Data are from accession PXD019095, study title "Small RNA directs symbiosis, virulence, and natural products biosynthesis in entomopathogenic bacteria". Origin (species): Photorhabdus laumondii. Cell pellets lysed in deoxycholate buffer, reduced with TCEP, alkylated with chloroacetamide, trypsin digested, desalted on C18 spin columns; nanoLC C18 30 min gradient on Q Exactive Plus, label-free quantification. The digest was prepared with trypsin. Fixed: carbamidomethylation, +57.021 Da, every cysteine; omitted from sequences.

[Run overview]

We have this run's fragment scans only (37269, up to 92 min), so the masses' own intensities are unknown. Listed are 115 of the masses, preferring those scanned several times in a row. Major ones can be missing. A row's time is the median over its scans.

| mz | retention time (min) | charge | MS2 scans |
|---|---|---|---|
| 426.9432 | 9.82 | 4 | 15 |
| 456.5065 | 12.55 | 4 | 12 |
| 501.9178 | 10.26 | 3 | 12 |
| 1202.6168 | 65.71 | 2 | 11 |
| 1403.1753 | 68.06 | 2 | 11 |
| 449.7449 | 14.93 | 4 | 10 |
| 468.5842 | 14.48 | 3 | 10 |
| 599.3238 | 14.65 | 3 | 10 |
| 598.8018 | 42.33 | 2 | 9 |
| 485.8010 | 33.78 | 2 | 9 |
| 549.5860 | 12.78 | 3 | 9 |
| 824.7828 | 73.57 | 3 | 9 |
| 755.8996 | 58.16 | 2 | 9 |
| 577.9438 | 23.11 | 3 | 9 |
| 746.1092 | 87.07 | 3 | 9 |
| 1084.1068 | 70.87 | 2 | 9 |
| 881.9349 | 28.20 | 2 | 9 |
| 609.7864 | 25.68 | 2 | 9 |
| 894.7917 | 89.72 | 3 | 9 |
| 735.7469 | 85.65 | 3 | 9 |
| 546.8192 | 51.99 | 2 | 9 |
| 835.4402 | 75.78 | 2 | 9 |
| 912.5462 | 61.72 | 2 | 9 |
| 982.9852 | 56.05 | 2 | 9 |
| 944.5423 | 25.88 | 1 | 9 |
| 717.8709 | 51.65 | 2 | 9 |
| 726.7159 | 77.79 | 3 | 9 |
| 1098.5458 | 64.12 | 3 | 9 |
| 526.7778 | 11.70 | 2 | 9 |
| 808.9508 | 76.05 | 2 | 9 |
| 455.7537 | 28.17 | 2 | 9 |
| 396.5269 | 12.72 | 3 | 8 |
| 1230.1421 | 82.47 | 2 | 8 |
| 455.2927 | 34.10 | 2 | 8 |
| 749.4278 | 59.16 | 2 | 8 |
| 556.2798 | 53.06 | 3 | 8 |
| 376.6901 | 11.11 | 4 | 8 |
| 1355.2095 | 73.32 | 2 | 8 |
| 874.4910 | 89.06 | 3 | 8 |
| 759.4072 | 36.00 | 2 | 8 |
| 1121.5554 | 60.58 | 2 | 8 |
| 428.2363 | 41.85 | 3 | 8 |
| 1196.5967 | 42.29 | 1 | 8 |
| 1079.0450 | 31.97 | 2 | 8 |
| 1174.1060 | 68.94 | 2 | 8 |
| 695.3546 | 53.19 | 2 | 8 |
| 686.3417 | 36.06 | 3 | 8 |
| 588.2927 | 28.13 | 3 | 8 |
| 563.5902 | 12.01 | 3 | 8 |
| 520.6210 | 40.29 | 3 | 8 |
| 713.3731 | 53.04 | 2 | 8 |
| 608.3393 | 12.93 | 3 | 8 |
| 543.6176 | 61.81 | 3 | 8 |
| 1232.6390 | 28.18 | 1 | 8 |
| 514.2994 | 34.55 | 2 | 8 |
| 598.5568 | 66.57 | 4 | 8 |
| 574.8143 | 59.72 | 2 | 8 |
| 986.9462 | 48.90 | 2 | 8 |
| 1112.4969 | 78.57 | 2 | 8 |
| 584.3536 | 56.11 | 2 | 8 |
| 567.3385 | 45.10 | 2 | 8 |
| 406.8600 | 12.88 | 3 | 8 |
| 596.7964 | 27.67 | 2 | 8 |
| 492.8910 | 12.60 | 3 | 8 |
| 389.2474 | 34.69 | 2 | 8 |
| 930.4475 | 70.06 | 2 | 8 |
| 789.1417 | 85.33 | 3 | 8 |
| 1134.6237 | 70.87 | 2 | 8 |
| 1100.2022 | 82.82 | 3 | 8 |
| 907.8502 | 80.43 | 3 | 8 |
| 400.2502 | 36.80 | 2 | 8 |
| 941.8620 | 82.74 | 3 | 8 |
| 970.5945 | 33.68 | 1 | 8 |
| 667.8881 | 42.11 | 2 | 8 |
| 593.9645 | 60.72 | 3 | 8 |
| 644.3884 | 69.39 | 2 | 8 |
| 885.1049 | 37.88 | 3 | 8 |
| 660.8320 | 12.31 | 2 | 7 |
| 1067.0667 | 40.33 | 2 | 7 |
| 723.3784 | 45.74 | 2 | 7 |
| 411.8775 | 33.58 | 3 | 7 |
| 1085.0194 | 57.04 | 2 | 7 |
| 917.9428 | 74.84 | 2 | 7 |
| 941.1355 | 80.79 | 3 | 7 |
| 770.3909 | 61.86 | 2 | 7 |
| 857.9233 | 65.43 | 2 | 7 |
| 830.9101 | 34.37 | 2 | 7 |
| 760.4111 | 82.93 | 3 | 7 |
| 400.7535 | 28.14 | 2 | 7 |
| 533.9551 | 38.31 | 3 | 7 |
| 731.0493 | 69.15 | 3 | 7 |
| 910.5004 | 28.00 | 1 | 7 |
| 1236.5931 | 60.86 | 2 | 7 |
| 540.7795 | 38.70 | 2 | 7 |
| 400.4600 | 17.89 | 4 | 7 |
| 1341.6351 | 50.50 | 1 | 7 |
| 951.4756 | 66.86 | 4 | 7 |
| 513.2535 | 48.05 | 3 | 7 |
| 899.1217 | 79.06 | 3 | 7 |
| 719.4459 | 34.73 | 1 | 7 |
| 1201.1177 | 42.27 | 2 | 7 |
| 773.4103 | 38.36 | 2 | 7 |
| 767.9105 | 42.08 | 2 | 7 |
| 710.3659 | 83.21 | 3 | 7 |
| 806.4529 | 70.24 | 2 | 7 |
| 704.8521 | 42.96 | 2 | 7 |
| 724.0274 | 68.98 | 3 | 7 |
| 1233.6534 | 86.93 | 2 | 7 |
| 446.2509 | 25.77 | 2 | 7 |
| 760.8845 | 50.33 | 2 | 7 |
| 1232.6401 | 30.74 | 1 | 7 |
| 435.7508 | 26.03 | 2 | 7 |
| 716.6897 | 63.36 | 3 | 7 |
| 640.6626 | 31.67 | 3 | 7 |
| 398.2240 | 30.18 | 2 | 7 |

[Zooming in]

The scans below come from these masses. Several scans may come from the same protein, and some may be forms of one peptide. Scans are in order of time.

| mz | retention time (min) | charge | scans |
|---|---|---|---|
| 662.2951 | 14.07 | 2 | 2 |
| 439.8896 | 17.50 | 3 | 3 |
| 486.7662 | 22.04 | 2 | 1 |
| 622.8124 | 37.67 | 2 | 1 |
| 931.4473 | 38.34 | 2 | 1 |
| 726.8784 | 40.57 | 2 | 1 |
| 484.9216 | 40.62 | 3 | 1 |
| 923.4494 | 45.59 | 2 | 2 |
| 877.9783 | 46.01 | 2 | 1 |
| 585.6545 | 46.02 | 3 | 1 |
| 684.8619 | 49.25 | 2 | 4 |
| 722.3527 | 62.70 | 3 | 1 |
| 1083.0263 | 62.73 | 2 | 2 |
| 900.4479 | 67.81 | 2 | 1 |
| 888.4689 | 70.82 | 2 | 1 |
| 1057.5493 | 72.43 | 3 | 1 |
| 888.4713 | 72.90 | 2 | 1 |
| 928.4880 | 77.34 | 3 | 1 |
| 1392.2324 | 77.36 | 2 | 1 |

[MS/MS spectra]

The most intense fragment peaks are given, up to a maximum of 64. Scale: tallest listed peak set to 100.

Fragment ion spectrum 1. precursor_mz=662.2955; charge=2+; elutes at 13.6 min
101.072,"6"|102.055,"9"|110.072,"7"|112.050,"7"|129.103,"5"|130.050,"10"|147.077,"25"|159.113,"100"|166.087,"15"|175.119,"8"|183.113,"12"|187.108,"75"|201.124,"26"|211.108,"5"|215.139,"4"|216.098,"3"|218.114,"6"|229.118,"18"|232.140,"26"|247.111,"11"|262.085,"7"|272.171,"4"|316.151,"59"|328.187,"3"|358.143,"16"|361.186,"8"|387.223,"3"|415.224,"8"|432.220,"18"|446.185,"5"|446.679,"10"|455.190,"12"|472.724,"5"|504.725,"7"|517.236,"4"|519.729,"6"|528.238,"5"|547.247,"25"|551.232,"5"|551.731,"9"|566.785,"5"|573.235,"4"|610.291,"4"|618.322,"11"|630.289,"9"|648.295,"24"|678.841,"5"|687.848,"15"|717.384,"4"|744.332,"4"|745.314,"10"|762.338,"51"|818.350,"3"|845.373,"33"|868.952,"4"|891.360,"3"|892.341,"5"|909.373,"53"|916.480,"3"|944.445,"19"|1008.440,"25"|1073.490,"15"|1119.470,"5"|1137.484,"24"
Proposed sequence: SVEVM(ox)NTDAEGR (99%)
Protein: Peptidase B (pepB, Q7N231)
Peaks accounted for: E immonium (102.055), a_2 (159.113), y_1 (175.119), b_2 (187.108), int. VE-CO (201.124), int. VE-H2O (211.108), int. NT (216.098), int. VE (229.118), y_2 (232.140), int. VM(ox) (247.111), int. M(ox)N (262.085), b_3 (316.151), int. VEV (328.187), y_3 (361.186), y_4 (432.220), y_8-H2O++ (446.185), y_8-NH3++ (446.679), y_8++ (455.190), y_9-CH4SO++ (472.724), y_9++ (504.725), y_5 (547.247), y_6-H2O (630.289), y_6 (648.295), y_7-H2O (744.332), y_7-NH3 (745.314), y_7 (762.338), y_8-CH4SO (845.373), y_8-H2O (891.360), y_8 (909.373), y_9-CH4SO (944.445), y_9 (1008.440), y_10-CH4SO (1073.490), y_10-H2O (1119.470), y_10 (1137.484)

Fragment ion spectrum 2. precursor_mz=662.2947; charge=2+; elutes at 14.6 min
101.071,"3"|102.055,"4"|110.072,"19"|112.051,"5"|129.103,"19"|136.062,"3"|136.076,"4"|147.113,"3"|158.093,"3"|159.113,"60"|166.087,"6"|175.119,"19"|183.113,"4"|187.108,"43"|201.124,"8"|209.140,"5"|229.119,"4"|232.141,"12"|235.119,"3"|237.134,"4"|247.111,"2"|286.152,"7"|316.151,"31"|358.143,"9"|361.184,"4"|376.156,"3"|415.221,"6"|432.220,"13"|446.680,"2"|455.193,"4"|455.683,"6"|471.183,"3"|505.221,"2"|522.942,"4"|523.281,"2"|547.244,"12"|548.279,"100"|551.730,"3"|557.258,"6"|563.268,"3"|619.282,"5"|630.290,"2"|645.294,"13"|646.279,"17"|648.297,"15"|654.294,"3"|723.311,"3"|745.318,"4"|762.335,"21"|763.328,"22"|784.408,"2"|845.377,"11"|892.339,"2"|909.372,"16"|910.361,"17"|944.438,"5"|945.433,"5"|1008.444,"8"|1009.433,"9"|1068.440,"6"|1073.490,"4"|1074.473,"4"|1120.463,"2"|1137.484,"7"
Same precursor as scan 1. Recurring here: that scan's y_4, y_5, y_6, y_7, y_8, y_8++, y_9 and y_10.
Proposed sequence: SVEVM(ox)NTDAEGR (99%)
Protein: Peptidase B (pepB, Q7N231)
Peaks accounted for: E immonium (102.055), y_1-NH3 (158.093), a_2 (159.113), y_1 (175.119), b_2 (187.108), int. VE-CO (201.124), int. VE (229.119), y_2 (232.141), int. VM(ox) (247.111), b_3 (316.151), int. EVM(ox)-H2O (358.143), y_3 (361.184), int. EVM(ox) (376.156), b_4 (415.221), y_4 (432.220), y_8-NH3++ (446.680), y_8++ (455.193), y_5 (547.244), y_6-H2O (630.290), y_6 (648.297), y_7-NH3 (745.318), y_7 (762.335), y_8-CH4SO (845.377), y_8 (909.372), y_8 iso1 (910.361), y_9-CH4SO (944.438), y_9-CH4SO iso1 (945.433), y_9 (1008.444), y_9 iso1 (1009.433), y_10-CH4SO (1073.490), y_10-NH3 (1120.463), y_10 (1137.484)

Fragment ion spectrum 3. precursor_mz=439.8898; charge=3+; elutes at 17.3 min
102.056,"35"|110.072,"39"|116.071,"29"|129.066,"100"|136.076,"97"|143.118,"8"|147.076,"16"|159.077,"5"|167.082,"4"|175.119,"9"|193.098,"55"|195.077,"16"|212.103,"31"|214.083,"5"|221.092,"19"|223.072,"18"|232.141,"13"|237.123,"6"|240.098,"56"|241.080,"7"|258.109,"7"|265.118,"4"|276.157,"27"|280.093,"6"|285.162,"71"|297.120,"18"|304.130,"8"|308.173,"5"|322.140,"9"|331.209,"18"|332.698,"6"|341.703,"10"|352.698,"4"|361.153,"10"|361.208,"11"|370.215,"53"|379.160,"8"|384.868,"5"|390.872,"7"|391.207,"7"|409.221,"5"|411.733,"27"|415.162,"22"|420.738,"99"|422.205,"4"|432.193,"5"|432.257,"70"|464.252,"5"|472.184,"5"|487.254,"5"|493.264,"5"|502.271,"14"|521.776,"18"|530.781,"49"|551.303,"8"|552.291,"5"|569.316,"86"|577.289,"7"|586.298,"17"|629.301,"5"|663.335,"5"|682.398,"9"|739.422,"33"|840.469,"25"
Proposed sequence: EQGYTGIHTVGR (99%)
Protein: Peptidase B (pepB, Q7N231)
Peaks accounted for: a_1 (102.056), H immonium (110.072), Y immonium (136.076), int. TG (159.077), y_1 (175.119), int. GY-CO (193.098), int. GY (221.092), y_2 (232.141), int. YT-CO (237.123), b_2-H2O (240.098), b_2-NH3 (241.080), b_2 (258.109), int. YT (265.118), y_5-H2O++ (276.157), y_5++ (285.162), b_3-H2O (297.120), int. GYT-H2O (304.130), int. GIH (308.173), int. GYT (322.140), y_3 (331.209), y_6-H2O++ (332.698), y_6++ (341.703), y_7-H2O++ (361.208), y_7++ (370.215), int. GYTG (379.160), int. TGIH (409.221), y_8-H2O++ (411.733), y_8++ (420.738), y_4 (432.257), y_9-H2O++ (493.264), y_9++ (502.271), y_10-H2O++ (521.776), y_10++ (530.781), y_5-H2O (551.303), y_5-NH3 (552.291), y_5 (569.316), y_11-NH3++ (586.298), y_6 (682.398), y_7 (739.422), y_8 (840.469)

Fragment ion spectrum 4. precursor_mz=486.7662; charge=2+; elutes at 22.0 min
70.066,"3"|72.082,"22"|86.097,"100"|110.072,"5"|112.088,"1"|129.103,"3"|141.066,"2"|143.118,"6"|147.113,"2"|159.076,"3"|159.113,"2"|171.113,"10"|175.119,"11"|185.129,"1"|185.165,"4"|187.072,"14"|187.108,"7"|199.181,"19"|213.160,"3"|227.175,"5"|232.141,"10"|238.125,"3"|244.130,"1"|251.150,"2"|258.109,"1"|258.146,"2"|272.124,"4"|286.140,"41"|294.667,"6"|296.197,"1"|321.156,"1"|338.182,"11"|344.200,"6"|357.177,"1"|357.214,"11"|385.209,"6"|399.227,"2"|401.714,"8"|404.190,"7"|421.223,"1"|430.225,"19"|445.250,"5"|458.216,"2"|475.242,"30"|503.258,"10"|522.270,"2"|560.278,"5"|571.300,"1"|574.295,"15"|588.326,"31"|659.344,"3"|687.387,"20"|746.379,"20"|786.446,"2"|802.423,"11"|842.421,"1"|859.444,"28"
Proposed sequence: LGDVIHYR (99%)
Protein: Peptidase B (pepB, Q7N231)
Peaks accounted for: V immonium (72.082), L/I immonium (86.097), H immonium (110.072), R-NH3 immonium (112.088), a_2 (143.118), b_2 (171.113), y_1 (175.119), int. VI-CO (185.165), int. VI (213.160), int. IH (251.150), a_3 (258.146), int. GDV (272.124), b_3 (286.140), y_4++ (294.667), y_2-NH3 (321.156), y_2 (338.182), y_5++ (344.200), a_4 (357.214), b_4 (385.209), y_6++ (401.714), y_7-H2O++ (421.223), y_7++ (430.225), y_3-NH3 (458.216), y_3 (475.242), y_4-NH3 (571.300), y_4 (588.326), y_6 (802.423), y_7-NH3 (842.421), y_7 (859.444)
Another precursor seems to contribute: GELVAQAER (2+, m/z 486.76): b_2 (187.072), b_4 (399.227), y_4 (503.258), y_5 (574.295), y_7 (786.446)

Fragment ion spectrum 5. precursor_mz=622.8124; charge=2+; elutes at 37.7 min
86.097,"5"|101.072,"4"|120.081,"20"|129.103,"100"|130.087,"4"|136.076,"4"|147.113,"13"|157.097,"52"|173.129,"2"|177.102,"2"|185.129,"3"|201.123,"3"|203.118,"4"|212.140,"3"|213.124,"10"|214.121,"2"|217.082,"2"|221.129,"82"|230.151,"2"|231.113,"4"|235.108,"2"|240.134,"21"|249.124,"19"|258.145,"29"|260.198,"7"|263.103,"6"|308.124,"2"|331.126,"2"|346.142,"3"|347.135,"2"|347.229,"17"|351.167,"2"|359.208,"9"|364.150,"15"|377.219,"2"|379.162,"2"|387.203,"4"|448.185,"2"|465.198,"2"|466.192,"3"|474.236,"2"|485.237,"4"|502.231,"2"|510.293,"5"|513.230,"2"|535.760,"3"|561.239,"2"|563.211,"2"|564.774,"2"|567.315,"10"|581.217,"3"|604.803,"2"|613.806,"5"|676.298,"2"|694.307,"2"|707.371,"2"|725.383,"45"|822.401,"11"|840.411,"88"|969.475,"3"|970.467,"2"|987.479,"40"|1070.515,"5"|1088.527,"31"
Proposed sequence: GVTFDTGGYSLK (99%)
Protein: Peptidase B (pepB, Q7N231)
Peaks accounted for: L/I immonium (86.097), F immonium (120.081), a_2 (129.103), y_1-NH3 (130.087), Y immonium (136.076), y_1 (147.113), b_2 (157.097), int. VT-CO (173.129), int. VT (201.123), int. DT (217.082), int. TF-CO (221.129), a_3 (230.151), int. TF-H2O (231.113), int. FD-CO (235.108), b_3-H2O (240.134), int. TF (249.124), b_3 (258.145), y_2 (260.198), int. FD (263.103), int. GYS (308.124), int. DTGG (331.126), int. TFD-H2O (346.142), y_3 (347.229), int. TFD (364.150), int. TGGY (379.162), b_4-H2O (387.203), int. TFDT (465.198), y_9-H2O++ (485.237), b_5-H2O (502.231), y_4 (510.293), y_10-H2O++ (535.760), y_5 (567.315), precursor-H2O++ (613.806), y_7-H2O (707.371), y_7 (725.383), y_8-H2O (822.401), y_8 (840.411), y_9-H2O (969.475), y_9-H2O iso1 (970.467), y_9 (987.479), y_10-H2O (1070.515), y_10 (1088.527)

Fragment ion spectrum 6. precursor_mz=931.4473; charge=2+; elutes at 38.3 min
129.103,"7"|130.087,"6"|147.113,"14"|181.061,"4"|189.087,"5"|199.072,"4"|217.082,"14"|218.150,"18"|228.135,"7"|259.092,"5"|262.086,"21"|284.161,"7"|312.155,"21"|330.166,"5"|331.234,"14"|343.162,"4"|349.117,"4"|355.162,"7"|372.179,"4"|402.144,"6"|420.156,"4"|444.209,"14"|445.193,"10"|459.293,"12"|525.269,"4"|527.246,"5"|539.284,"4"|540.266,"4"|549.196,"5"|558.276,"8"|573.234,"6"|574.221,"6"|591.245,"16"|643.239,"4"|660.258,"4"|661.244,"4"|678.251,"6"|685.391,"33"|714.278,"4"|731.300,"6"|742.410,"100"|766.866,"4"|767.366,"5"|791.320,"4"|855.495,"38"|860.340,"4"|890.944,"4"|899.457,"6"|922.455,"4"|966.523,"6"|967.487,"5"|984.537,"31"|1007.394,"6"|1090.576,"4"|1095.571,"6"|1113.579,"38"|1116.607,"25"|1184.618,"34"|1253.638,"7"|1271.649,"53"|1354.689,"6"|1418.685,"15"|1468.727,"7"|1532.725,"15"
Proposed sequence: DTINM(ox)SAEELGPEQLAK (99%)
Protein: Peptidase B (pepB, Q7N231)
Peaks accounted for: y_1-H2O (129.103), y_1-NH3 (130.087), y_1 (147.113), a_2 (189.087), b_2-H2O (199.072), b_2 (217.082), y_2 (218.150), int. IN (228.135), int. EE (259.092), int. NM(ox) (262.086), b_3-H2O (312.155), b_3 (330.166), y_3 (331.234), int. NM(ox)S (349.117), int. PEQ (355.162), int. EEL (372.179), int. NM(ox)SA (420.156), b_4 (444.209), y_4 (459.293), b_5-CH4SO (527.246), int. PEQLA (539.284), b_5-H2O (573.234), b_5-NH3 (574.221), b_5 (591.245), b_6-NH3 (661.244), y_6 (685.391), b_7-H2O (731.300), y_7 (742.410), y_14++ (766.866), y_14++ iso1 (767.366), y_8 (855.495), b_8-H2O (860.340), precursor-CH4SO++ (899.457), y_9-H2O (966.523), y_9 (984.537), b_9 (1007.394), y_10-H2O (1095.571), y_10 (1113.579), y_11 (1184.618), y_12-H2O (1253.638), y_12 (1271.649), y_13-CH4SO (1354.689), y_13 (1418.685), y_14-CH4SO (1468.727), y_14 (1532.725)

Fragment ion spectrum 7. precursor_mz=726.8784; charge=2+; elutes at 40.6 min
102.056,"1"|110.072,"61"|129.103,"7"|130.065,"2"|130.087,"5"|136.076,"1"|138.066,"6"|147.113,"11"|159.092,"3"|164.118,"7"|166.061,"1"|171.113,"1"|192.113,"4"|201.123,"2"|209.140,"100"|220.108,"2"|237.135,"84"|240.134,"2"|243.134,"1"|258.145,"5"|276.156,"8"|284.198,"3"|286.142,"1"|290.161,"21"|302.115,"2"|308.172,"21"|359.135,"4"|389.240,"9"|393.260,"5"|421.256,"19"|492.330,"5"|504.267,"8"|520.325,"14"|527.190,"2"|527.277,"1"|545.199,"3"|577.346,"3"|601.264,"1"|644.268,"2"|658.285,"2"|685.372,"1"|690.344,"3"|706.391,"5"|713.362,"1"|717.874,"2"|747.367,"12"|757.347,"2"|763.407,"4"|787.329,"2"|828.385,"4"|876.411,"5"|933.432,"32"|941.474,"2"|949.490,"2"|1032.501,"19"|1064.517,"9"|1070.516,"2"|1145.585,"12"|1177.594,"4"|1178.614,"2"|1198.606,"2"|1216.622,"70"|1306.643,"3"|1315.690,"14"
Proposed sequence: HVALVGEGWDLEK (99%)
Protein: Peptidase B (pepB, Q7N231)
Peaks accounted for: E immonium (102.056), H immonium (110.072), y_1-H2O (129.103), y_1-NH3 (130.087), y_1 (147.113), W immonium (159.092), int. VA (171.113), a_2 (209.140), b_2 (237.135), int. LE (243.134), y_2-H2O (258.145), y_2 (276.156), int. VAL (284.198), int. VGE (286.142), b_3-H2O (290.161), int. WD (302.115), b_3 (308.172), int. GWD (359.135), y_3 (389.240), a_4 (393.260), b_4 (421.256), a_5 (492.330), y_4 (504.267), b_5 (520.325), b_6 (577.346), y_5 (690.344), b_7 (706.391), precursor-H2O++ (717.874), y_6 (747.367), b_8 (763.407), y_7 (876.411), y_8 (933.432), b_9 (949.490), y_9 (1032.501), b_10 (1064.517), y_10 (1145.585), b_11 (1177.594), b_11 iso1 (1178.614), y_11-H2O (1198.606), y_11 (1216.622), b_12 (1306.643), y_12 (1315.690)

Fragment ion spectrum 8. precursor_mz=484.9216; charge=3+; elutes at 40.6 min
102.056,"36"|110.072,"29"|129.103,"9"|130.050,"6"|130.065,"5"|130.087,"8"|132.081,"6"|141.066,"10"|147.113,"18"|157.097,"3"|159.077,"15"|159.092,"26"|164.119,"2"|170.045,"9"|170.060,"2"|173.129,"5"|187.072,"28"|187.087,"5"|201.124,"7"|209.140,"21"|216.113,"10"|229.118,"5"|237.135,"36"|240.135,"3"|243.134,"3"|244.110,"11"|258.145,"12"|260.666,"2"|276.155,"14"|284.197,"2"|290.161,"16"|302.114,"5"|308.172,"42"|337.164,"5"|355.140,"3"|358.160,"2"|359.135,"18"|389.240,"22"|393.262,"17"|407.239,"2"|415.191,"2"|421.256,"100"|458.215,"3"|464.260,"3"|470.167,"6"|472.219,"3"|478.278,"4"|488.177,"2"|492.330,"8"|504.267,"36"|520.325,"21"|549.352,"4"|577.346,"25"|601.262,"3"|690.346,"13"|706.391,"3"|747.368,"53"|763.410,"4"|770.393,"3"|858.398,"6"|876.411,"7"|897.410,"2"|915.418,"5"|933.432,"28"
Same neutral mass as scan 7, at another charge and at about the same time. The peaks in common include that scan's y_1, y_2, y_3, y_4, y_5, y_6, y_7 and y_8.
Proposed sequence: HVALVGEGWDLEK (99%)
Protein: Peptidase B (pepB, Q7N231)
Peaks accounted for: E immonium (102.056), H immonium (110.072), y_1-H2O (129.103), y_1-NH3 (130.087), y_1 (147.113), int. VG (157.097), int. GE-CO (159.077), W immonium (159.092), int. GE (187.072), int. DL-CO (201.124), a_2 (209.140), int. GW-CO (216.113), int. DL (229.118), b_2 (237.135), int. LE (243.134), int. GW (244.110), y_2-H2O (258.145), b_5++ (260.666), y_2 (276.155), int. VAL (284.197), b_3-H2O (290.161), int. WD (302.114), b_3 (308.172), y_5-NH3++ (337.164), int. DLE (358.160), int. GWD (359.135), y_3 (389.240), a_4 (393.262), int. WDL (415.191), b_4 (421.256), y_8-H2O++ (458.215), int. GWDL (472.219), int. EGWD (488.177), a_5 (492.330), y_4 (504.267), b_5 (520.325), a_6 (549.352), b_6 (577.346), y_5 (690.346), b_7 (706.391), y_6 (747.368), b_8 (763.410), y_7-H2O (858.398), y_7 (876.411), y_8-H2O (915.418), y_8 (933.432)

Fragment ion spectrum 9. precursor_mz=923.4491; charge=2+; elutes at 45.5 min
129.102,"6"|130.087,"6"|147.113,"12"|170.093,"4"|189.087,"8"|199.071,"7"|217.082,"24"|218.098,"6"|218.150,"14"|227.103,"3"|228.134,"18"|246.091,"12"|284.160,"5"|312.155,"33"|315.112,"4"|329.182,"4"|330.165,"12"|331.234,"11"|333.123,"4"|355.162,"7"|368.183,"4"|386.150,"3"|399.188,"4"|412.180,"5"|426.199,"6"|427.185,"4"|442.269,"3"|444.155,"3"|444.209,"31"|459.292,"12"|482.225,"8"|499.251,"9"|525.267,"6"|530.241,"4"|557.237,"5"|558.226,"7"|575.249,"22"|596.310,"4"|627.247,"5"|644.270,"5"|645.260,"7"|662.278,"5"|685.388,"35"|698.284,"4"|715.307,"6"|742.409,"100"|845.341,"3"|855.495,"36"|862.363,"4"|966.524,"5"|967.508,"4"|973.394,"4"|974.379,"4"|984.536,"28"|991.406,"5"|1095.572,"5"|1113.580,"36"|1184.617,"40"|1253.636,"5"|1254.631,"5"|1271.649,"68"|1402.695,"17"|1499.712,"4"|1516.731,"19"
Against scan 6, the neutral mass is about 16.00 Da lighter. The peaks in common include scan 6's y_4, y_6, y_7, y_8, y_9, y_10, y_11 and y_12. Moved by the same mass: that scan's b_5 to 575.249, b_9 to 991.406, y_13 to 1402.695, y_14 to 1516.731.
Proposed sequence: DTINMSAEELGPEQLAK (99%)
Protein: Peptidase B (pepB, Q7N231)
Peaks accounted for: y_1-H2O (129.102), y_1-NH3 (130.087), y_1 (147.113), a_2 (189.087), b_2-H2O (199.071), b_2 (217.082), int. NM-CO (218.098), y_2 (218.150), int. PE (227.103), int. IN (228.134), int. NM (246.091), b_3-H2O (312.155), int. NMS-H2O (315.112), int. TIN (329.182), b_3 (330.165), y_3 (331.234), int. NMS (333.123), int. PEQ (355.162), int. GPEQ (412.180), b_4-H2O (426.199), b_4-NH3 (427.185), y_4-NH3 (442.269), b_4 (444.209), y_4 (459.292), b_5-H2O (557.237), b_5-NH3 (558.226), b_5 (575.249), b_6-H2O (644.270), b_6-NH3 (645.260), b_6 (662.278), y_6 (685.388), b_7-H2O (715.307), y_7 (742.409), b_8-NH3 (845.341), y_8 (855.495), b_8 (862.363), y_9-H2O (966.524), y_9-NH3 (967.508), b_9-H2O (973.394), b_9-NH3 (974.379), y_9 (984.536), b_9 (991.406), y_10-H2O (1095.572), y_10 (1113.580), y_11 (1184.617), y_12-H2O (1253.636), y_12-NH3 (1254.631), y_12 (1271.649), y_13 (1402.695), y_14-NH3 (1499.712), y_14 (1516.731)

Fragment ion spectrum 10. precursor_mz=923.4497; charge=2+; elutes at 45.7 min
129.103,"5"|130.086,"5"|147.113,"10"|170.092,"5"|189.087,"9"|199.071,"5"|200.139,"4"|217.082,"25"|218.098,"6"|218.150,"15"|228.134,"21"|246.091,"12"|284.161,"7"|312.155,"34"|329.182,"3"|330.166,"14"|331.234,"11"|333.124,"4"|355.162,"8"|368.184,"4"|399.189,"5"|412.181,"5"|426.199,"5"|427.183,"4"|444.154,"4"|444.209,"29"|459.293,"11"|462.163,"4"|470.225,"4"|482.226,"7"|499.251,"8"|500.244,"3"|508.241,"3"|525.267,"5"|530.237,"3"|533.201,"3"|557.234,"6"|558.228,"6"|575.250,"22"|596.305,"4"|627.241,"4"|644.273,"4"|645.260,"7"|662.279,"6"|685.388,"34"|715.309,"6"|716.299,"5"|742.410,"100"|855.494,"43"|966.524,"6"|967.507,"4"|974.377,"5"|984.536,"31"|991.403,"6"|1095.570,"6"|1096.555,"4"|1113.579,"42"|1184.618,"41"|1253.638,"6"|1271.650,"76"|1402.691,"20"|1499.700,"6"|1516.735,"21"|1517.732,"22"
The same precursor as scan 9 and at about the same time. Recurring here: that scan's y_7, y_8, y_9, y_10, y_11, y_12, y_13 and y_14.
Proposed sequence: DTINMSAEELGPEQLAK (99%)
Protein: Peptidase B (pepB, Q7N231)
Peaks accounted for: y_1-H2O (129.103), y_1-NH3 (130.086), y_1 (147.113), a_2 (189.087), b_2-H2O (199.071), y_2-H2O (200.139), b_2 (217.082), int. NM-CO (218.098), y_2 (218.150), int. IN (228.134), int. NM (246.091), b_3-H2O (312.155), int. TIN (329.182), b_3 (330.166), y_3 (331.234), int. NMS (333.124), int. PEQ (355.162), int. GPEQ (412.181), b_4-H2O (426.199), b_4-NH3 (427.183), b_4 (444.209), y_4 (459.293), b_5-H2O (557.234), b_5-NH3 (558.228), b_5 (575.250), b_6-H2O (644.273), b_6-NH3 (645.260), b_6 (662.279), y_6 (685.388), b_7-H2O (715.309), b_7-NH3 (716.299), y_7 (742.410), y_8 (855.494), y_9-H2O (966.524), y_9-NH3 (967.507), b_9-NH3 (974.377), y_9 (984.536), b_9 (991.403), y_10-H2O (1095.570), y_10-NH3 (1096.555), y_10 (1113.579), y_11 (1184.618), y_12-H2O (1253.638), y_12 (1271.650), y_13 (1402.691), y_14-NH3 (1499.700), y_14 (1516.735), y_14 iso1 (1517.732)

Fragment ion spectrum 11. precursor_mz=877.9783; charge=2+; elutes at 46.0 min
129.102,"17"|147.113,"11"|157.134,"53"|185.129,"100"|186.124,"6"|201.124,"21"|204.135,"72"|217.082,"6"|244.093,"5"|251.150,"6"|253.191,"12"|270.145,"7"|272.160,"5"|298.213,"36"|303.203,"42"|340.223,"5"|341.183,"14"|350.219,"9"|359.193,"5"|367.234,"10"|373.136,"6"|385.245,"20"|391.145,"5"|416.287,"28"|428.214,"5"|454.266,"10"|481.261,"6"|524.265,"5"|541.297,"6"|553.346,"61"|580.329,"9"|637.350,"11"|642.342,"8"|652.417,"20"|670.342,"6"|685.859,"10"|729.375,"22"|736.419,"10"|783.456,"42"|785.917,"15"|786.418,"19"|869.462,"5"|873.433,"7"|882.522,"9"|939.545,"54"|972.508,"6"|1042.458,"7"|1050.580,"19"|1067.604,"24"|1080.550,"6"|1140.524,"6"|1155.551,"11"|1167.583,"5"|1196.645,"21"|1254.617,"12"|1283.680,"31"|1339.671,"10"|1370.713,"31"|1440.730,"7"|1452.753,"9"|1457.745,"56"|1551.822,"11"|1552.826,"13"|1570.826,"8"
Proposed sequence: ALISSSEQGVMVHLVGK (99%)
Protein: Peptidase B (pepB, Q7N231)
Peaks accounted for: y_1-H2O (129.102), y_1 (147.113), a_2 (157.134), b_2 (185.129), y_2-H2O (186.124), int. IS (201.124), y_2 (204.135), int. SE (217.082), int. HL (251.150), b_3 (298.213), y_3 (303.203), int. VHL (350.219), b_4-H2O (367.234), b_4 (385.245), int. SSSE (391.145), y_4 (416.287), b_5-H2O (454.266), int. MVHL (481.261), b_6-H2O (541.297), y_5 (553.346), y_12++ (642.342), y_6 (652.417), b_13++ (670.342), y_13++ (685.859), y_14++ (729.375), y_7 (783.456), y_15++ (785.917), y_15++ iso1 (786.418), precursor-NH3++ (869.462), b_9 (873.433), y_8 (882.522), y_9 (939.545), b_10 (972.508), y_10-NH3 (1050.580), y_10 (1067.604), y_11 (1196.645), y_12 (1283.680), b_13 (1339.671), y_13 (1370.713), b_14 (1452.753), y_14 (1457.745), b_15 (1551.822), y_15-H2O (1552.826), y_15 (1570.826)

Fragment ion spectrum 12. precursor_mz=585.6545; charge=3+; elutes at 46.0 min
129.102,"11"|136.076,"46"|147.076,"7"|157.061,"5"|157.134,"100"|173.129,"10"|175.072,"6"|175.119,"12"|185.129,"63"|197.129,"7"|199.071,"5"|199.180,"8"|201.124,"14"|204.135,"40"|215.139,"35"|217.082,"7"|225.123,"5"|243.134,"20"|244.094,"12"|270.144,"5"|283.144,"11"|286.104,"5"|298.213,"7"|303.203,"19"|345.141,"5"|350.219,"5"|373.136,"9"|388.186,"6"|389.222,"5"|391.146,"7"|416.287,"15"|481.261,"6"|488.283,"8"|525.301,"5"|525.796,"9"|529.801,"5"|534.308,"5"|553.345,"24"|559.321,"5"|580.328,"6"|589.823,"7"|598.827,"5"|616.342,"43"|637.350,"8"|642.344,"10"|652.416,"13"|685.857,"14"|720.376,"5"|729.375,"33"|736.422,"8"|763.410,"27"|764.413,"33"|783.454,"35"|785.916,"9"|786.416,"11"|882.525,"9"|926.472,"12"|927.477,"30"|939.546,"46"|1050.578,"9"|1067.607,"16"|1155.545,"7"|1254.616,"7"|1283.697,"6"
The same neutral mass as scan 11, at another charge and at about the same time. The peaks in common include scan 11's y_7, y_8, y_9, y_10, y_12++, y_13++, y_14++ and y_15++.
Proposed sequence: ALISSSEQGVMVHLVGK (99%)
Protein: Peptidase B (pepB, Q7N231)
Peaks accounted for: y_1-H2O (129.102), int. SS-CO (147.076), int. SS-H2O (157.061), a_2 (157.134), int. IS-CO (173.129), int. SS (175.072), b_2 (185.129), int. SE-H2O (199.071), int. IS (201.124), y_2 (204.135), int. SE (217.082), b_3 (298.213), y_3 (303.203), int. SEQ (345.141), int. VHL (350.219), int. SSSE (391.146), y_4 (416.287), int. MVHL (481.261), y_10-NH3++ (525.796), y_10++ (534.308), y_5 (553.345), y_11-H2O++ (589.823), y_11++ (598.827), y_12++ (642.344), y_6 (652.416), y_13++ (685.857), y_14-H2O++ (720.376), y_14++ (729.375), y_7 (783.454), y_15++ (785.916), y_15++ iso1 (786.416), y_8 (882.525), y_9 (939.546), y_10-NH3 (1050.578), y_10 (1067.607)

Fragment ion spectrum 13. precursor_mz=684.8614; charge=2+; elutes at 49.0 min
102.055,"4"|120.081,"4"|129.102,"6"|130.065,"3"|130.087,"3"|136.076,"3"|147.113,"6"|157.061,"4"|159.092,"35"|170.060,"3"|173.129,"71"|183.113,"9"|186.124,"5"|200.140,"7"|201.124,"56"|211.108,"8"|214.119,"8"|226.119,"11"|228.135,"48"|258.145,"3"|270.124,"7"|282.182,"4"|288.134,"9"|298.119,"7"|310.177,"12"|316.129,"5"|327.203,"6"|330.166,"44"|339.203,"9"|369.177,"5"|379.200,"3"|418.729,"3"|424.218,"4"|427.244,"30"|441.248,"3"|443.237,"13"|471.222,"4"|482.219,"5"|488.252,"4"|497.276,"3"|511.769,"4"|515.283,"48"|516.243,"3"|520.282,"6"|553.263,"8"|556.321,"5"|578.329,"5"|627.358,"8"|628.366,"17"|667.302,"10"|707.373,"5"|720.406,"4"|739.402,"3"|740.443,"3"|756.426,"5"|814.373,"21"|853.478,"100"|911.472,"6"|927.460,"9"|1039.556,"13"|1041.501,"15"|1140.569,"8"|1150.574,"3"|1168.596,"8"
Proposed sequence: SIEWPQLPAAEK (99%)
Protein: Peptidase B (pepB, Q7N231)
Peaks accounted for: E immonium (102.055), y_1-H2O (129.102), y_1-NH3 (130.087), y_1 (147.113), W immonium (159.092), a_2 (173.129), b_2-H2O (183.113), b_2 (201.124), int. PQ (226.119), y_2-H2O (258.145), int. LPA (282.182), int. EW-CO (288.134), int. EW-H2O (298.119), int. EW (316.129), b_3 (330.166), int. PQL (339.203), int. PAAE (369.177), y_8-NH3++ (418.729), y_8++ (427.244), a_4 (488.252), y_5-H2O (497.276), y_9-NH3++ (511.769), y_5 (515.283), b_4 (516.243), y_9++ (520.282), int. PQLPAA (578.329), y_6 (628.366), y_7-NH3 (739.402), y_7 (756.426), y_8 (853.478), y_9 (1039.556), y_10 (1168.596)

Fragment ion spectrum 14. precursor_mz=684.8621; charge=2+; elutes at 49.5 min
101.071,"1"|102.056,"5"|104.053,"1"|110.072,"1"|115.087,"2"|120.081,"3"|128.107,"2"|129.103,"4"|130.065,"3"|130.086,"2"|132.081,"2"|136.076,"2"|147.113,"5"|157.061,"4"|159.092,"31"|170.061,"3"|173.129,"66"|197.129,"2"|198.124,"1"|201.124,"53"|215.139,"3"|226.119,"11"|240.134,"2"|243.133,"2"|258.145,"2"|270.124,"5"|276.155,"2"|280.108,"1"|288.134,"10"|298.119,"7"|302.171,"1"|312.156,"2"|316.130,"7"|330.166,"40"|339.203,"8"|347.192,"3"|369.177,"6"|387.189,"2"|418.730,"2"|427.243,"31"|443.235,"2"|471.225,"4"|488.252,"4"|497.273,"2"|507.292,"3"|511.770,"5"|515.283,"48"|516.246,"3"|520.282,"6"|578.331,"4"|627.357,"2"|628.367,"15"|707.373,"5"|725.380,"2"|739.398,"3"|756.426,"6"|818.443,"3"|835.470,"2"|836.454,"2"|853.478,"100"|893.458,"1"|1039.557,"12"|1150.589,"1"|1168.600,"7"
Same precursor as scan 13. The peaks in common include scan 13's y_5, y_6, y_7, y_8, y_8++, y_9, y_9++ and y_10.
Proposed sequence: SIEWPQLPAAEK (99%)
Protein: Peptidase B (pepB, Q7N231)
Peaks accounted for: Q immonium (101.071), E immonium (102.056), y_1-H2O (129.103), y_1-NH3 (130.086), y_1 (147.113), W immonium (159.092), a_2 (173.129), int. PQ-CO (198.124), b_2 (201.124), int. IE-CO (215.139), int. PQ (226.119), int. PAA (240.134), int. IE (243.133), y_2-H2O (258.145), y_2 (276.155), int. EW-CO (288.134), int. EW-H2O (298.119), a_3 (302.171), b_3-H2O (312.156), int. EW (316.130), b_3 (330.166), int. PQL (339.203), y_3 (347.192), int. PAAE (369.177), y_8-NH3++ (418.730), y_8++ (427.243), a_4 (488.252), y_5-H2O (497.273), int. PQLPA (507.292), y_9-NH3++ (511.770), y_5 (515.283), b_4 (516.246), y_9++ (520.282), int. PQLPAA (578.331), y_6 (628.367), y_7-NH3 (739.398), y_7 (756.426), y_8-H2O (835.470), y_8 (853.478), y_9 (1039.557), y_10-H2O (1150.589), y_10 (1168.600)

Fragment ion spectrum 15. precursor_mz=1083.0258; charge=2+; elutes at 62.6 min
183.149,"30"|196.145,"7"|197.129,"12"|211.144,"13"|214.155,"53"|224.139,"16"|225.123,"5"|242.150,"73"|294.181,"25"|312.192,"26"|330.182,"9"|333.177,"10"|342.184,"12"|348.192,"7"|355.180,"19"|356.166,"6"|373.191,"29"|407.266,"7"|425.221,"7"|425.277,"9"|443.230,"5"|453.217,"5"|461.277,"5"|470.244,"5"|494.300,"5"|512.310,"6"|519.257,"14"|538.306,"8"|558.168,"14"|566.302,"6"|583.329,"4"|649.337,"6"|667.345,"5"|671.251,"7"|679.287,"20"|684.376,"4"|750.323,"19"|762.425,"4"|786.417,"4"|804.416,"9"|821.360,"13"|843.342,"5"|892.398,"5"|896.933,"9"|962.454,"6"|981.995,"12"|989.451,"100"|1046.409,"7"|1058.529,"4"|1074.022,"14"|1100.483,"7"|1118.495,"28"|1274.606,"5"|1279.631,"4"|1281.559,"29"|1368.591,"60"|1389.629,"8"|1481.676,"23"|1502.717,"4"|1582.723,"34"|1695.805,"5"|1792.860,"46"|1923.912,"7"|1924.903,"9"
Proposed sequence: QIMPITLSYEPAAACWGEK (99%)
Protein: Peptidase B (pepB, Q7N231)
Peaks accounted for: int. PI-CO (183.149), int. PI (211.144), a_2 (214.155), b_2-H2O (224.139), b_2-NH3 (225.123), b_2 (242.150), int. PIT-H2O (294.181), int. PIT (312.192), y_3 (333.177), int. IMP (342.184), b_3-H2O (355.180), b_3-NH3 (356.166), b_3 (373.191), int. PITL (425.277), int. MPIT (443.230), b_4-NH3 (453.217), b_4 (470.244), int. PITLS (512.310), y_4 (519.257), b_5-NH3 (566.302), b_5 (583.329), b_6-NH3 (667.345), y_5 (679.287), b_6 (684.376), y_6 (750.323), y_7 (821.360), y_8 (892.398), y_16++ (896.933), y_17++ (962.454), y_9 (989.451), precursor-H2O++ (1074.022), y_10-H2O (1100.483), y_10 (1118.495), y_11 (1281.559), y_12 (1368.591), y_13 (1481.676), y_14 (1582.723), y_15 (1695.805), y_16 (1792.860), y_17 (1923.912), y_17 iso1 (1924.903)

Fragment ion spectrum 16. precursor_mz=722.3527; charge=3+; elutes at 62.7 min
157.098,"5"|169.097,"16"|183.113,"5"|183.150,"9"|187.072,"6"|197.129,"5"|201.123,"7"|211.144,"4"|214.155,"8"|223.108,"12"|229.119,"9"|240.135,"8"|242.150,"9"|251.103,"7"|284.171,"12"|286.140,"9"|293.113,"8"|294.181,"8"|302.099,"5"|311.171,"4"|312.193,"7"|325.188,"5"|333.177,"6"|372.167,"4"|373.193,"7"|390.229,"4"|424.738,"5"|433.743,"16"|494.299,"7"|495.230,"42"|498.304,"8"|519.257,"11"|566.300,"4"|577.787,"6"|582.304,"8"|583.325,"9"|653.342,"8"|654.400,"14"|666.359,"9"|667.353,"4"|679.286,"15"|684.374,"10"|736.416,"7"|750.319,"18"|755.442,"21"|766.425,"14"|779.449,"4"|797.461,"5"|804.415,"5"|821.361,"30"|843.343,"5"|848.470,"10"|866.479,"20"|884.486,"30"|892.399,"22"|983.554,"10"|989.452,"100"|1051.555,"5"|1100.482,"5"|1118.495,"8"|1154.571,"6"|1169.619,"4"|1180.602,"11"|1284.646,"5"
The same neutral mass as scan 15, at another charge and at about the same time. Shared peaks include that scan's y_3, y_4, y_5, y_6, y_7, y_8, y_9 and y_10.
Proposed sequence: QIMPITLSYEPAAACWGEK (99%)
Protein: Peptidase B (pepB, Q7N231)
Peaks accounted for: int. PA (169.097), int. LS-H2O (183.113), int. PI-CO (183.150), int. GE (187.072), int. LS (201.123), int. PI (211.144), a_2 (214.155), int. SY-CO (223.108), int. PAA (240.135), b_2 (242.150), int. SY (251.103), int. YE (293.113), int. PIT-H2O (294.181), int. PAAA (311.171), int. PIT (312.193), y_3 (333.177), b_3 (373.193), y_9++ (495.230), y_4 (519.257), b_5-NH3 (566.300), b_5 (583.325), b_6-H2O (666.359), b_6-NH3 (667.353), y_5 (679.286), b_6 (684.374), y_6 (750.319), b_7-H2O (779.449), b_7 (797.461), y_7 (821.361), b_8-H2O (866.479), b_8 (884.486), y_8 (892.399), y_9 (989.452), y_10-H2O (1100.482), y_10 (1118.495)

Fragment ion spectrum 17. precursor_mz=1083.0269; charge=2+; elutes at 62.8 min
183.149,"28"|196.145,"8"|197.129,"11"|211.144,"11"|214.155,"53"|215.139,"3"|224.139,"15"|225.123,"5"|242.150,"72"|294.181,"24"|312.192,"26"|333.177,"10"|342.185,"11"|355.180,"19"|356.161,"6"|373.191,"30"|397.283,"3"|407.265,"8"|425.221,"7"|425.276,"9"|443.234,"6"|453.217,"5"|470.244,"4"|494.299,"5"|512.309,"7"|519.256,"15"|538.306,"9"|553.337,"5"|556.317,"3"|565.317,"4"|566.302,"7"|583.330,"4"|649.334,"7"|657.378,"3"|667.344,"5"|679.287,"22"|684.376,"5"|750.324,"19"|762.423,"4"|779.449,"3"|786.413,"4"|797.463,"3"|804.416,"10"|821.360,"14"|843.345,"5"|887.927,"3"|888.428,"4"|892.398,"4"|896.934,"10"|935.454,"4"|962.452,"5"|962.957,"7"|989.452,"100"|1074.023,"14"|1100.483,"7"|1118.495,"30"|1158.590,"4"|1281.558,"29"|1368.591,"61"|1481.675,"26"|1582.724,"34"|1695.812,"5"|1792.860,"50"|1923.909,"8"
Same precursor as scan 15 and at about the same time. Shared peaks include that scan's y_12, y_13, y_14, y_15, y_16, y_16++, y_17 and y_17++.
Proposed sequence: QIMPITLSYEPAAACWGEK (99%)
Protein: Peptidase B (pepB, Q7N231)
Peaks accounted for: int. PI-CO (183.149), int. IT-H2O (197.129), int. PI (211.144), a_2 (214.155), int. IT (215.139), b_2-H2O (224.139), b_2-NH3 (225.123), b_2 (242.150), int. PIT-H2O (294.181), int. PIT (312.192), y_3 (333.177), int. IMP (342.185), b_3-H2O (355.180), b_3-NH3 (356.161), b_3 (373.191), int. PITL (425.276), int. MPIT (443.234), b_4-NH3 (453.217), b_4 (470.244), int. PITLS (512.309), y_4 (519.256), b_5-H2O (565.317), b_5-NH3 (566.302), b_5 (583.330), b_6-NH3 (667.344), y_5 (679.287), b_6 (684.376), y_6 (750.324), b_7-H2O (779.449), b_7 (797.463), y_7 (821.360), y_16-H2O++ (887.927), y_16-NH3++ (888.428), y_8 (892.398), y_16++ (896.934), y_17++ (962.452), y_17++ iso1 (962.957), y_9 (989.452), precursor-H2O++ (1074.023), y_10-H2O (1100.483), y_10 (1118.495), b_10-H2O (1158.590), y_11 (1281.558), y_12 (1368.591), y_13 (1481.675), y_14 (1582.724), y_15 (1695.812), y_16 (1792.860), y_17 (1923.909)

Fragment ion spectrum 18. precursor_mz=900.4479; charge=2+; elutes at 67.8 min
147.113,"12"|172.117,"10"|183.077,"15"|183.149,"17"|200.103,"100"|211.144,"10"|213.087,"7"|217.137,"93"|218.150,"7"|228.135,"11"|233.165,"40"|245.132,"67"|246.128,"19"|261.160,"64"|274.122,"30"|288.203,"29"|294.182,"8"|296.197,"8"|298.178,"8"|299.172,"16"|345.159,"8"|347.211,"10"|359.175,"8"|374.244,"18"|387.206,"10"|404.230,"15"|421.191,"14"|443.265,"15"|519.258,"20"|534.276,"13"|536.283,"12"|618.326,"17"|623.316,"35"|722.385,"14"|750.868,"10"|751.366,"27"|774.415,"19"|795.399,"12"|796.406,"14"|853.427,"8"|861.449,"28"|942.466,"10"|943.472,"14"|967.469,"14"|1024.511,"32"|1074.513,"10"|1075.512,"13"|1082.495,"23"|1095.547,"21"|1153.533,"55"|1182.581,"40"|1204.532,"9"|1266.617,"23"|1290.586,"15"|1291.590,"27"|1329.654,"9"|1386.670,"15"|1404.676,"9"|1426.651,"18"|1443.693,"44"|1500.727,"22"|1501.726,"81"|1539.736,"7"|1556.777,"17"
Proposed sequence: LFLCIADNMVSGNAFK (99%)
Protein: Peptidase B (pepB, Q7N231)
Peaks accounted for: y_1 (147.113), a_2 (233.165), b_2 (261.160), y_2 (294.182), int. CIA (345.159), y_3-H2O (347.211), b_3 (374.244), int. LCI (387.206), int. FLC (421.191), y_5-NH3 (519.258), b_4 (534.276), y_5 (536.283), y_6 (623.316), y_7 (722.385), y_8 (853.427), y_9 (967.469), y_10 (1082.495), y_11 (1153.533), y_12 (1266.617), y_13 (1426.651), y_14 (1539.736)

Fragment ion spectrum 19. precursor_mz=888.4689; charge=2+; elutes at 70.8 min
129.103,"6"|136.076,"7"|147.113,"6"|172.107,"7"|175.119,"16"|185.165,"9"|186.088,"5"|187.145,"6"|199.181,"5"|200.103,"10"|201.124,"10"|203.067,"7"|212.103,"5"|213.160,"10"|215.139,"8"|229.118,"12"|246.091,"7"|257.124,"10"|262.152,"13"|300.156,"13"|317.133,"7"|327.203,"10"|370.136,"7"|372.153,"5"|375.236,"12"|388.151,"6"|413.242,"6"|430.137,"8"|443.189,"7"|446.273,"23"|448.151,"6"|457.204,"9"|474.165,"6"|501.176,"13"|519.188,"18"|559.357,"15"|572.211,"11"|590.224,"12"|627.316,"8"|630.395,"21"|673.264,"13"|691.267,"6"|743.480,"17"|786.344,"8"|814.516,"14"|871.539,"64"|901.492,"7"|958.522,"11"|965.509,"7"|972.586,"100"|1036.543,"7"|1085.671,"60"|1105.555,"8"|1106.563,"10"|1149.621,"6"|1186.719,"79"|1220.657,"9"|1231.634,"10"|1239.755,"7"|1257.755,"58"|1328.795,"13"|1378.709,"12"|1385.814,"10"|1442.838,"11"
Proposed sequence: SDMGGAATLTGALALAISR (99%)
Protein: Peptidase B (pepB, Q7N231)
Peaks accounted for: y_1 (175.119), int. GGA (186.088), int. TL-CO (187.145), int. GAA (200.103), int. IS (201.124), b_2 (203.067), int. TL (215.139), int. MGG (246.091), int. GGAA (257.124), y_2 (262.152), int. MGGA (317.133), y_3 (375.236), b_5-H2O (430.137), y_4 (446.273), b_5 (448.151), b_6-H2O (501.176), b_6 (519.188), y_5 (559.357), b_7-H2O (572.211), b_7 (590.224), y_6 (630.395), b_8-H2O (673.264), b_8 (691.267), y_7 (743.480), b_9-H2O (786.344), y_8 (814.516), y_9 (871.539), y_10 (972.586), y_11 (1085.671), y_12 (1186.719), y_13-H2O (1239.755), y_13 (1257.755), y_14 (1328.795), y_15 (1385.814), y_16 (1442.838)

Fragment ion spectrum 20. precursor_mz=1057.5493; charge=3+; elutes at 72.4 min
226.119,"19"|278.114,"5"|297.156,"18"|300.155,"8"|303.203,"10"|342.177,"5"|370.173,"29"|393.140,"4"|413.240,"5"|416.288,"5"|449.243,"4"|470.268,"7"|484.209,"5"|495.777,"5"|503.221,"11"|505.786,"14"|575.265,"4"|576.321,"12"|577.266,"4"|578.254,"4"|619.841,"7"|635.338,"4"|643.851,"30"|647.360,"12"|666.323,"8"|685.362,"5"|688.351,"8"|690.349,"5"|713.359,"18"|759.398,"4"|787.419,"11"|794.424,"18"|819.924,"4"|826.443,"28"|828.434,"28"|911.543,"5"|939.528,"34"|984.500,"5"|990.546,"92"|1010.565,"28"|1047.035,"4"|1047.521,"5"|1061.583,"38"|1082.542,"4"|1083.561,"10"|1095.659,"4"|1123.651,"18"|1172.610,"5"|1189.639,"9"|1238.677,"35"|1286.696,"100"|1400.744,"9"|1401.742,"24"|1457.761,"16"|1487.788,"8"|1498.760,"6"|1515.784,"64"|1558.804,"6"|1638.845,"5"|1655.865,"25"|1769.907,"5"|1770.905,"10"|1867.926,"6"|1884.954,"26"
Proposed sequence: GSSRDPILLALDYNPTGNPQAPVFACLVGK (99%)
Protein: Peptidase B (pepB, Q7N231)
Peaks accounted for: int. PQ (226.119), int. YN (278.114), int. PQA (297.156), int. ALD (300.155), y_3 (303.203), int. NPTG (370.173), int. DYN (393.140), int. LALD (413.240), y_4 (416.288), b_9++ (470.268), y_9++ (495.777), b_5 (503.221), b_10++ (505.786), int. PVFAC (575.265), y_5 (576.321), b_12++ (619.841), y_12-NH3++ (635.338), y_12++ (643.851), y_6 (647.360), a_7 (685.362), int. PVFACL (688.351), b_7 (713.359), y_7 (794.424), y_16-NH3++ (819.924), b_8 (826.443), y_16++ (828.434), a_9 (911.543), b_9 (939.528), y_9 (990.546), b_10 (1010.565), y_10 (1061.583), b_21-NH3++ (1082.542), a_11 (1095.659), b_11 (1123.651), y_11-NH3 (1172.610), y_11 (1189.639), b_12 (1238.677), y_12 (1286.696), y_13 (1400.744), b_13 (1401.742), y_14 (1457.761), a_14 (1487.788), b_14-NH3 (1498.760), b_14 (1515.784), y_15 (1558.804), y_16-NH3 (1638.845), y_16 (1655.865), y_17 (1769.907), b_17 (1770.905), b_18-NH3 (1867.926), b_18 (1884.954)

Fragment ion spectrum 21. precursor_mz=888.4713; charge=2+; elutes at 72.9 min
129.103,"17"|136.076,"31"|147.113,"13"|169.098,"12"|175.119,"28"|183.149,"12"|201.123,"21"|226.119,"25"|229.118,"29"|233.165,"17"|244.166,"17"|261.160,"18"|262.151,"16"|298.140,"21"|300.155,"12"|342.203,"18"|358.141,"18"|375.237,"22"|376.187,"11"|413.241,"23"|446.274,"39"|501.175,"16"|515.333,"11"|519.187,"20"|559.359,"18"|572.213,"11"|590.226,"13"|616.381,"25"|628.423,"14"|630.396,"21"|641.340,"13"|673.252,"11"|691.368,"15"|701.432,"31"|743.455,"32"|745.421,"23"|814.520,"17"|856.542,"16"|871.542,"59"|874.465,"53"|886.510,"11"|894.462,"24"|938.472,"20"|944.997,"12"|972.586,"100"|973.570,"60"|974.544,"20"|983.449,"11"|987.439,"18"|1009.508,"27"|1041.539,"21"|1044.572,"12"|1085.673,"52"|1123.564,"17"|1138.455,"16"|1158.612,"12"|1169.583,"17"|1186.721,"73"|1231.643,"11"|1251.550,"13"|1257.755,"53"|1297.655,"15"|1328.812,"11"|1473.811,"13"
Same precursor as scan 19, but 2 min later. Shared peaks include scan 19's y_5, y_6, y_8, y_9, y_10, y_11, y_12 and y_13.
Proposed sequence: SDMGGAATLTGALALAISR (99%)
Protein: Peptidase B (pepB, Q7N231)
Peaks accounted for: y_1 (175.119), int. IS (201.123), y_2 (262.151), y_3 (375.237), y_4 (446.274), b_6-H2O (501.175), b_6 (519.187), y_5 (559.359), b_7-H2O (572.213), b_7 (590.226), y_6 (630.396), y_8 (814.520), y_9 (871.542), y_10 (972.586), y_11 (1085.673), y_12 (1186.721), y_13 (1257.755)

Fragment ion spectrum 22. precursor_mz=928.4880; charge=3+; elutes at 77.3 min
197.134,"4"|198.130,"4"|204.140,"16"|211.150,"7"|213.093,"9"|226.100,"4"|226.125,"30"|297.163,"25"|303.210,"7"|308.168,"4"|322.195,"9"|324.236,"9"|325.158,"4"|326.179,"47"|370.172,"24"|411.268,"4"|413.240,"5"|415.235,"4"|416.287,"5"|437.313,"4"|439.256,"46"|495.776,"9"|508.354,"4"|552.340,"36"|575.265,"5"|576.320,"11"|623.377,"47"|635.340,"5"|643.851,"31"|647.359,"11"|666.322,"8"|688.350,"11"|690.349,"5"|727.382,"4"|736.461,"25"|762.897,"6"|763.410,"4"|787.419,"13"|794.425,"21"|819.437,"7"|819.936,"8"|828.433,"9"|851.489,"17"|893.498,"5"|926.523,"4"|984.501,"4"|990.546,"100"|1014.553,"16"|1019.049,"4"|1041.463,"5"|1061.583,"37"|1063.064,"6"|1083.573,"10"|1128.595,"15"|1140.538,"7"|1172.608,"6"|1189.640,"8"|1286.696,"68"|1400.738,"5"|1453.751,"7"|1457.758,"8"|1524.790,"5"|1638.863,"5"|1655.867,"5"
Relative to scan 20, this peptide measures about 387.18 Da lighter. Shared peaks include scan 20's y_10, y_11, y_12, y_12++, y_13, y_14, y_16 and y_16++. Moved by the same mass: that scan's b_8 to 439.256 (b_4 here), b_9 to 552.340 (b_5 here), b_10 to 623.377 (b_6 here), b_11 to 736.461 (b_7 here), b_12 to 851.489 (b_8 here).
Proposed sequence: DPILLALDYNPTGNPQAPVFACLVGK (99%)
Protein: Peptidase B (pepB, Q7N231)
Peaks accounted for: int. NPTG (370.172), a_4 (411.268), int. LALD (413.240), int. APVF (415.235), y_4 (416.287), int. PILL (437.313), b_4 (439.256), y_9++ (495.776), int. PILLA (508.354), b_5 (552.340), int. PVFAC (575.265), y_5 (576.320), b_6 (623.377), y_12-NH3++ (635.340), y_12++ (643.851), y_6 (647.359), int. PVFACL (688.350), b_7 (736.461), y_7 (794.425), y_16++ (828.433), b_8 (851.489), y_8 (893.498), y_9 (990.546), b_9 (1014.553), y_10 (1061.583), b_10 (1128.595), y_11-NH3 (1172.608), y_11 (1189.640), y_12 (1286.696), y_13 (1400.738), y_14 (1457.758), y_16 (1655.867)

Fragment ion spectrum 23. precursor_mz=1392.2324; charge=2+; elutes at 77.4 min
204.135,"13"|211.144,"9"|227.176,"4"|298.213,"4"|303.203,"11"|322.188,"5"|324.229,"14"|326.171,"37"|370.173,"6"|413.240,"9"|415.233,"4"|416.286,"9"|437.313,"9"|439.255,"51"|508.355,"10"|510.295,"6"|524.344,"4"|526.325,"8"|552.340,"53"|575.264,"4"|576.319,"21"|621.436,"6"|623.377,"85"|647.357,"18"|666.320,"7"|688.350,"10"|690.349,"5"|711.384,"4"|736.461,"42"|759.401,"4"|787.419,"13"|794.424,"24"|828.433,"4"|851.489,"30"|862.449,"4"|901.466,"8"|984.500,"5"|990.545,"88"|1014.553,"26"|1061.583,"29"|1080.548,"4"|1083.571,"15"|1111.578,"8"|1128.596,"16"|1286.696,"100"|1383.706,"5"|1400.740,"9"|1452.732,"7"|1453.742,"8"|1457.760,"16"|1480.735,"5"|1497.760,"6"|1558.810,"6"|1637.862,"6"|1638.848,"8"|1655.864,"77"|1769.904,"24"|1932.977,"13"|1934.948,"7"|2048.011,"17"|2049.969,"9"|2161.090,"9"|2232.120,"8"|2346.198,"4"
Same neutral mass as scan 22, at another charge and at about the same time. Recurring here: that scan's y_7, y_9, y_10, y_12, y_13, y_14, y_16 and y_16++.
Proposed sequence: DPILLALDYNPTGNPQAPVFACLVGK (99%)
Protein: Peptidase B (pepB, Q7N231)
Peaks accounted for: y_2 (204.135), int. PI (211.144), int. IL (227.176), int. LLA (298.213), y_3 (303.203), int. PIL (324.229), b_3 (326.171), int. NPTG (370.173), int. LALD (413.240), int. APVF (415.233), y_4 (416.286), int. PILL (437.313), b_4 (439.255), int. PILLA (508.355), a_5 (524.344), b_5 (552.340), int. PVFAC (575.264), y_5 (576.319), int. PILLAL (621.436), b_6 (623.377), y_6 (647.357), int. PVFACL (688.350), b_7 (736.461), y_7 (794.424), y_16++ (828.433), b_8 (851.489), y_9 (990.545), b_9 (1014.553), y_10 (1061.583), b_10-NH3 (1111.578), b_10 (1128.596), y_12 (1286.696), b_13 (1383.706), y_13 (1400.740), y_14 (1457.760), b_14-NH3 (1480.735), b_14 (1497.760), y_15 (1558.810), y_16-H2O (1637.862), y_16-NH3 (1638.848), y_16 (1655.864), y_17 (1769.904), y_18 (1932.977), y_19 (2048.011), y_20 (2161.090), y_21 (2232.120)

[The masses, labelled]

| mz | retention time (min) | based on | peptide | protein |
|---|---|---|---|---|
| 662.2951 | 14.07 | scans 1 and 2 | SVEVM(ox)NTDAEGR | pepB |
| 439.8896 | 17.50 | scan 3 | EQGYTGIHTVGR | pepB |
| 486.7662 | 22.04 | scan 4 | LGDVIHYR | pepB |
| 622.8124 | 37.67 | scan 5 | GVTFDTGGYSLK | pepB |
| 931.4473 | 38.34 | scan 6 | DTINM(ox)SAEELGPEQLAK | pepB |
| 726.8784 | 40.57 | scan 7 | HVALVGEGWDLEK | pepB |
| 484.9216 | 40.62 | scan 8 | HVALVGEGWDLEK | pepB |
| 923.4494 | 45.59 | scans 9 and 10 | DTINMSAEELGPEQLAK | pepB |
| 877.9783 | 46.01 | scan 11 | ALISSSEQGVMVHLVGK | pepB |
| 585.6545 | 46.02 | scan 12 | ALISSSEQGVMVHLVGK | pepB |
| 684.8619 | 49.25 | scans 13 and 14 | SIEWPQLPAAEK | pepB |
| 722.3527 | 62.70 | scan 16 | QIMPITLSYEPAAACWGEK | pepB |
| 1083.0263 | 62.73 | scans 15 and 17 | QIMPITLSYEPAAACWGEK | pepB |
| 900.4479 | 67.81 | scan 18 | LFLCIADNMVSGNAFK | pepB |
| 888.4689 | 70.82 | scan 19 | SDMGGAATLTGALALAISR | pepB |
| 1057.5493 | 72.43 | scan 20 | GSSRDPILLALDYNPTGNPQAPVFACLVGK | pepB |
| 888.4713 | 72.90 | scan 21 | SDMGGAATLTGALALAISR | pepB |
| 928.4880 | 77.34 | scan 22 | DPILLALDYNPTGNPQAPVFACLVGK | pepB |
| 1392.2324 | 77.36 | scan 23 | DPILLALDYNPTGNPQAPVFACLVGK | pepB |

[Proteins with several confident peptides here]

- Scans 1, 2, 3, 4, 5, 6, 7, 8, 9, 10, 11, 12, 13, 14, 15, 16, 17, 18, 19, 20, 21, 22 and 23: 13 peptides of Peptidase B (pepB, Q7N231). These scans cover residues 4-39, 59-71, 87-98, 113-129, 155-208, 218-236, 244-267 and 271-282 of its 431 residues.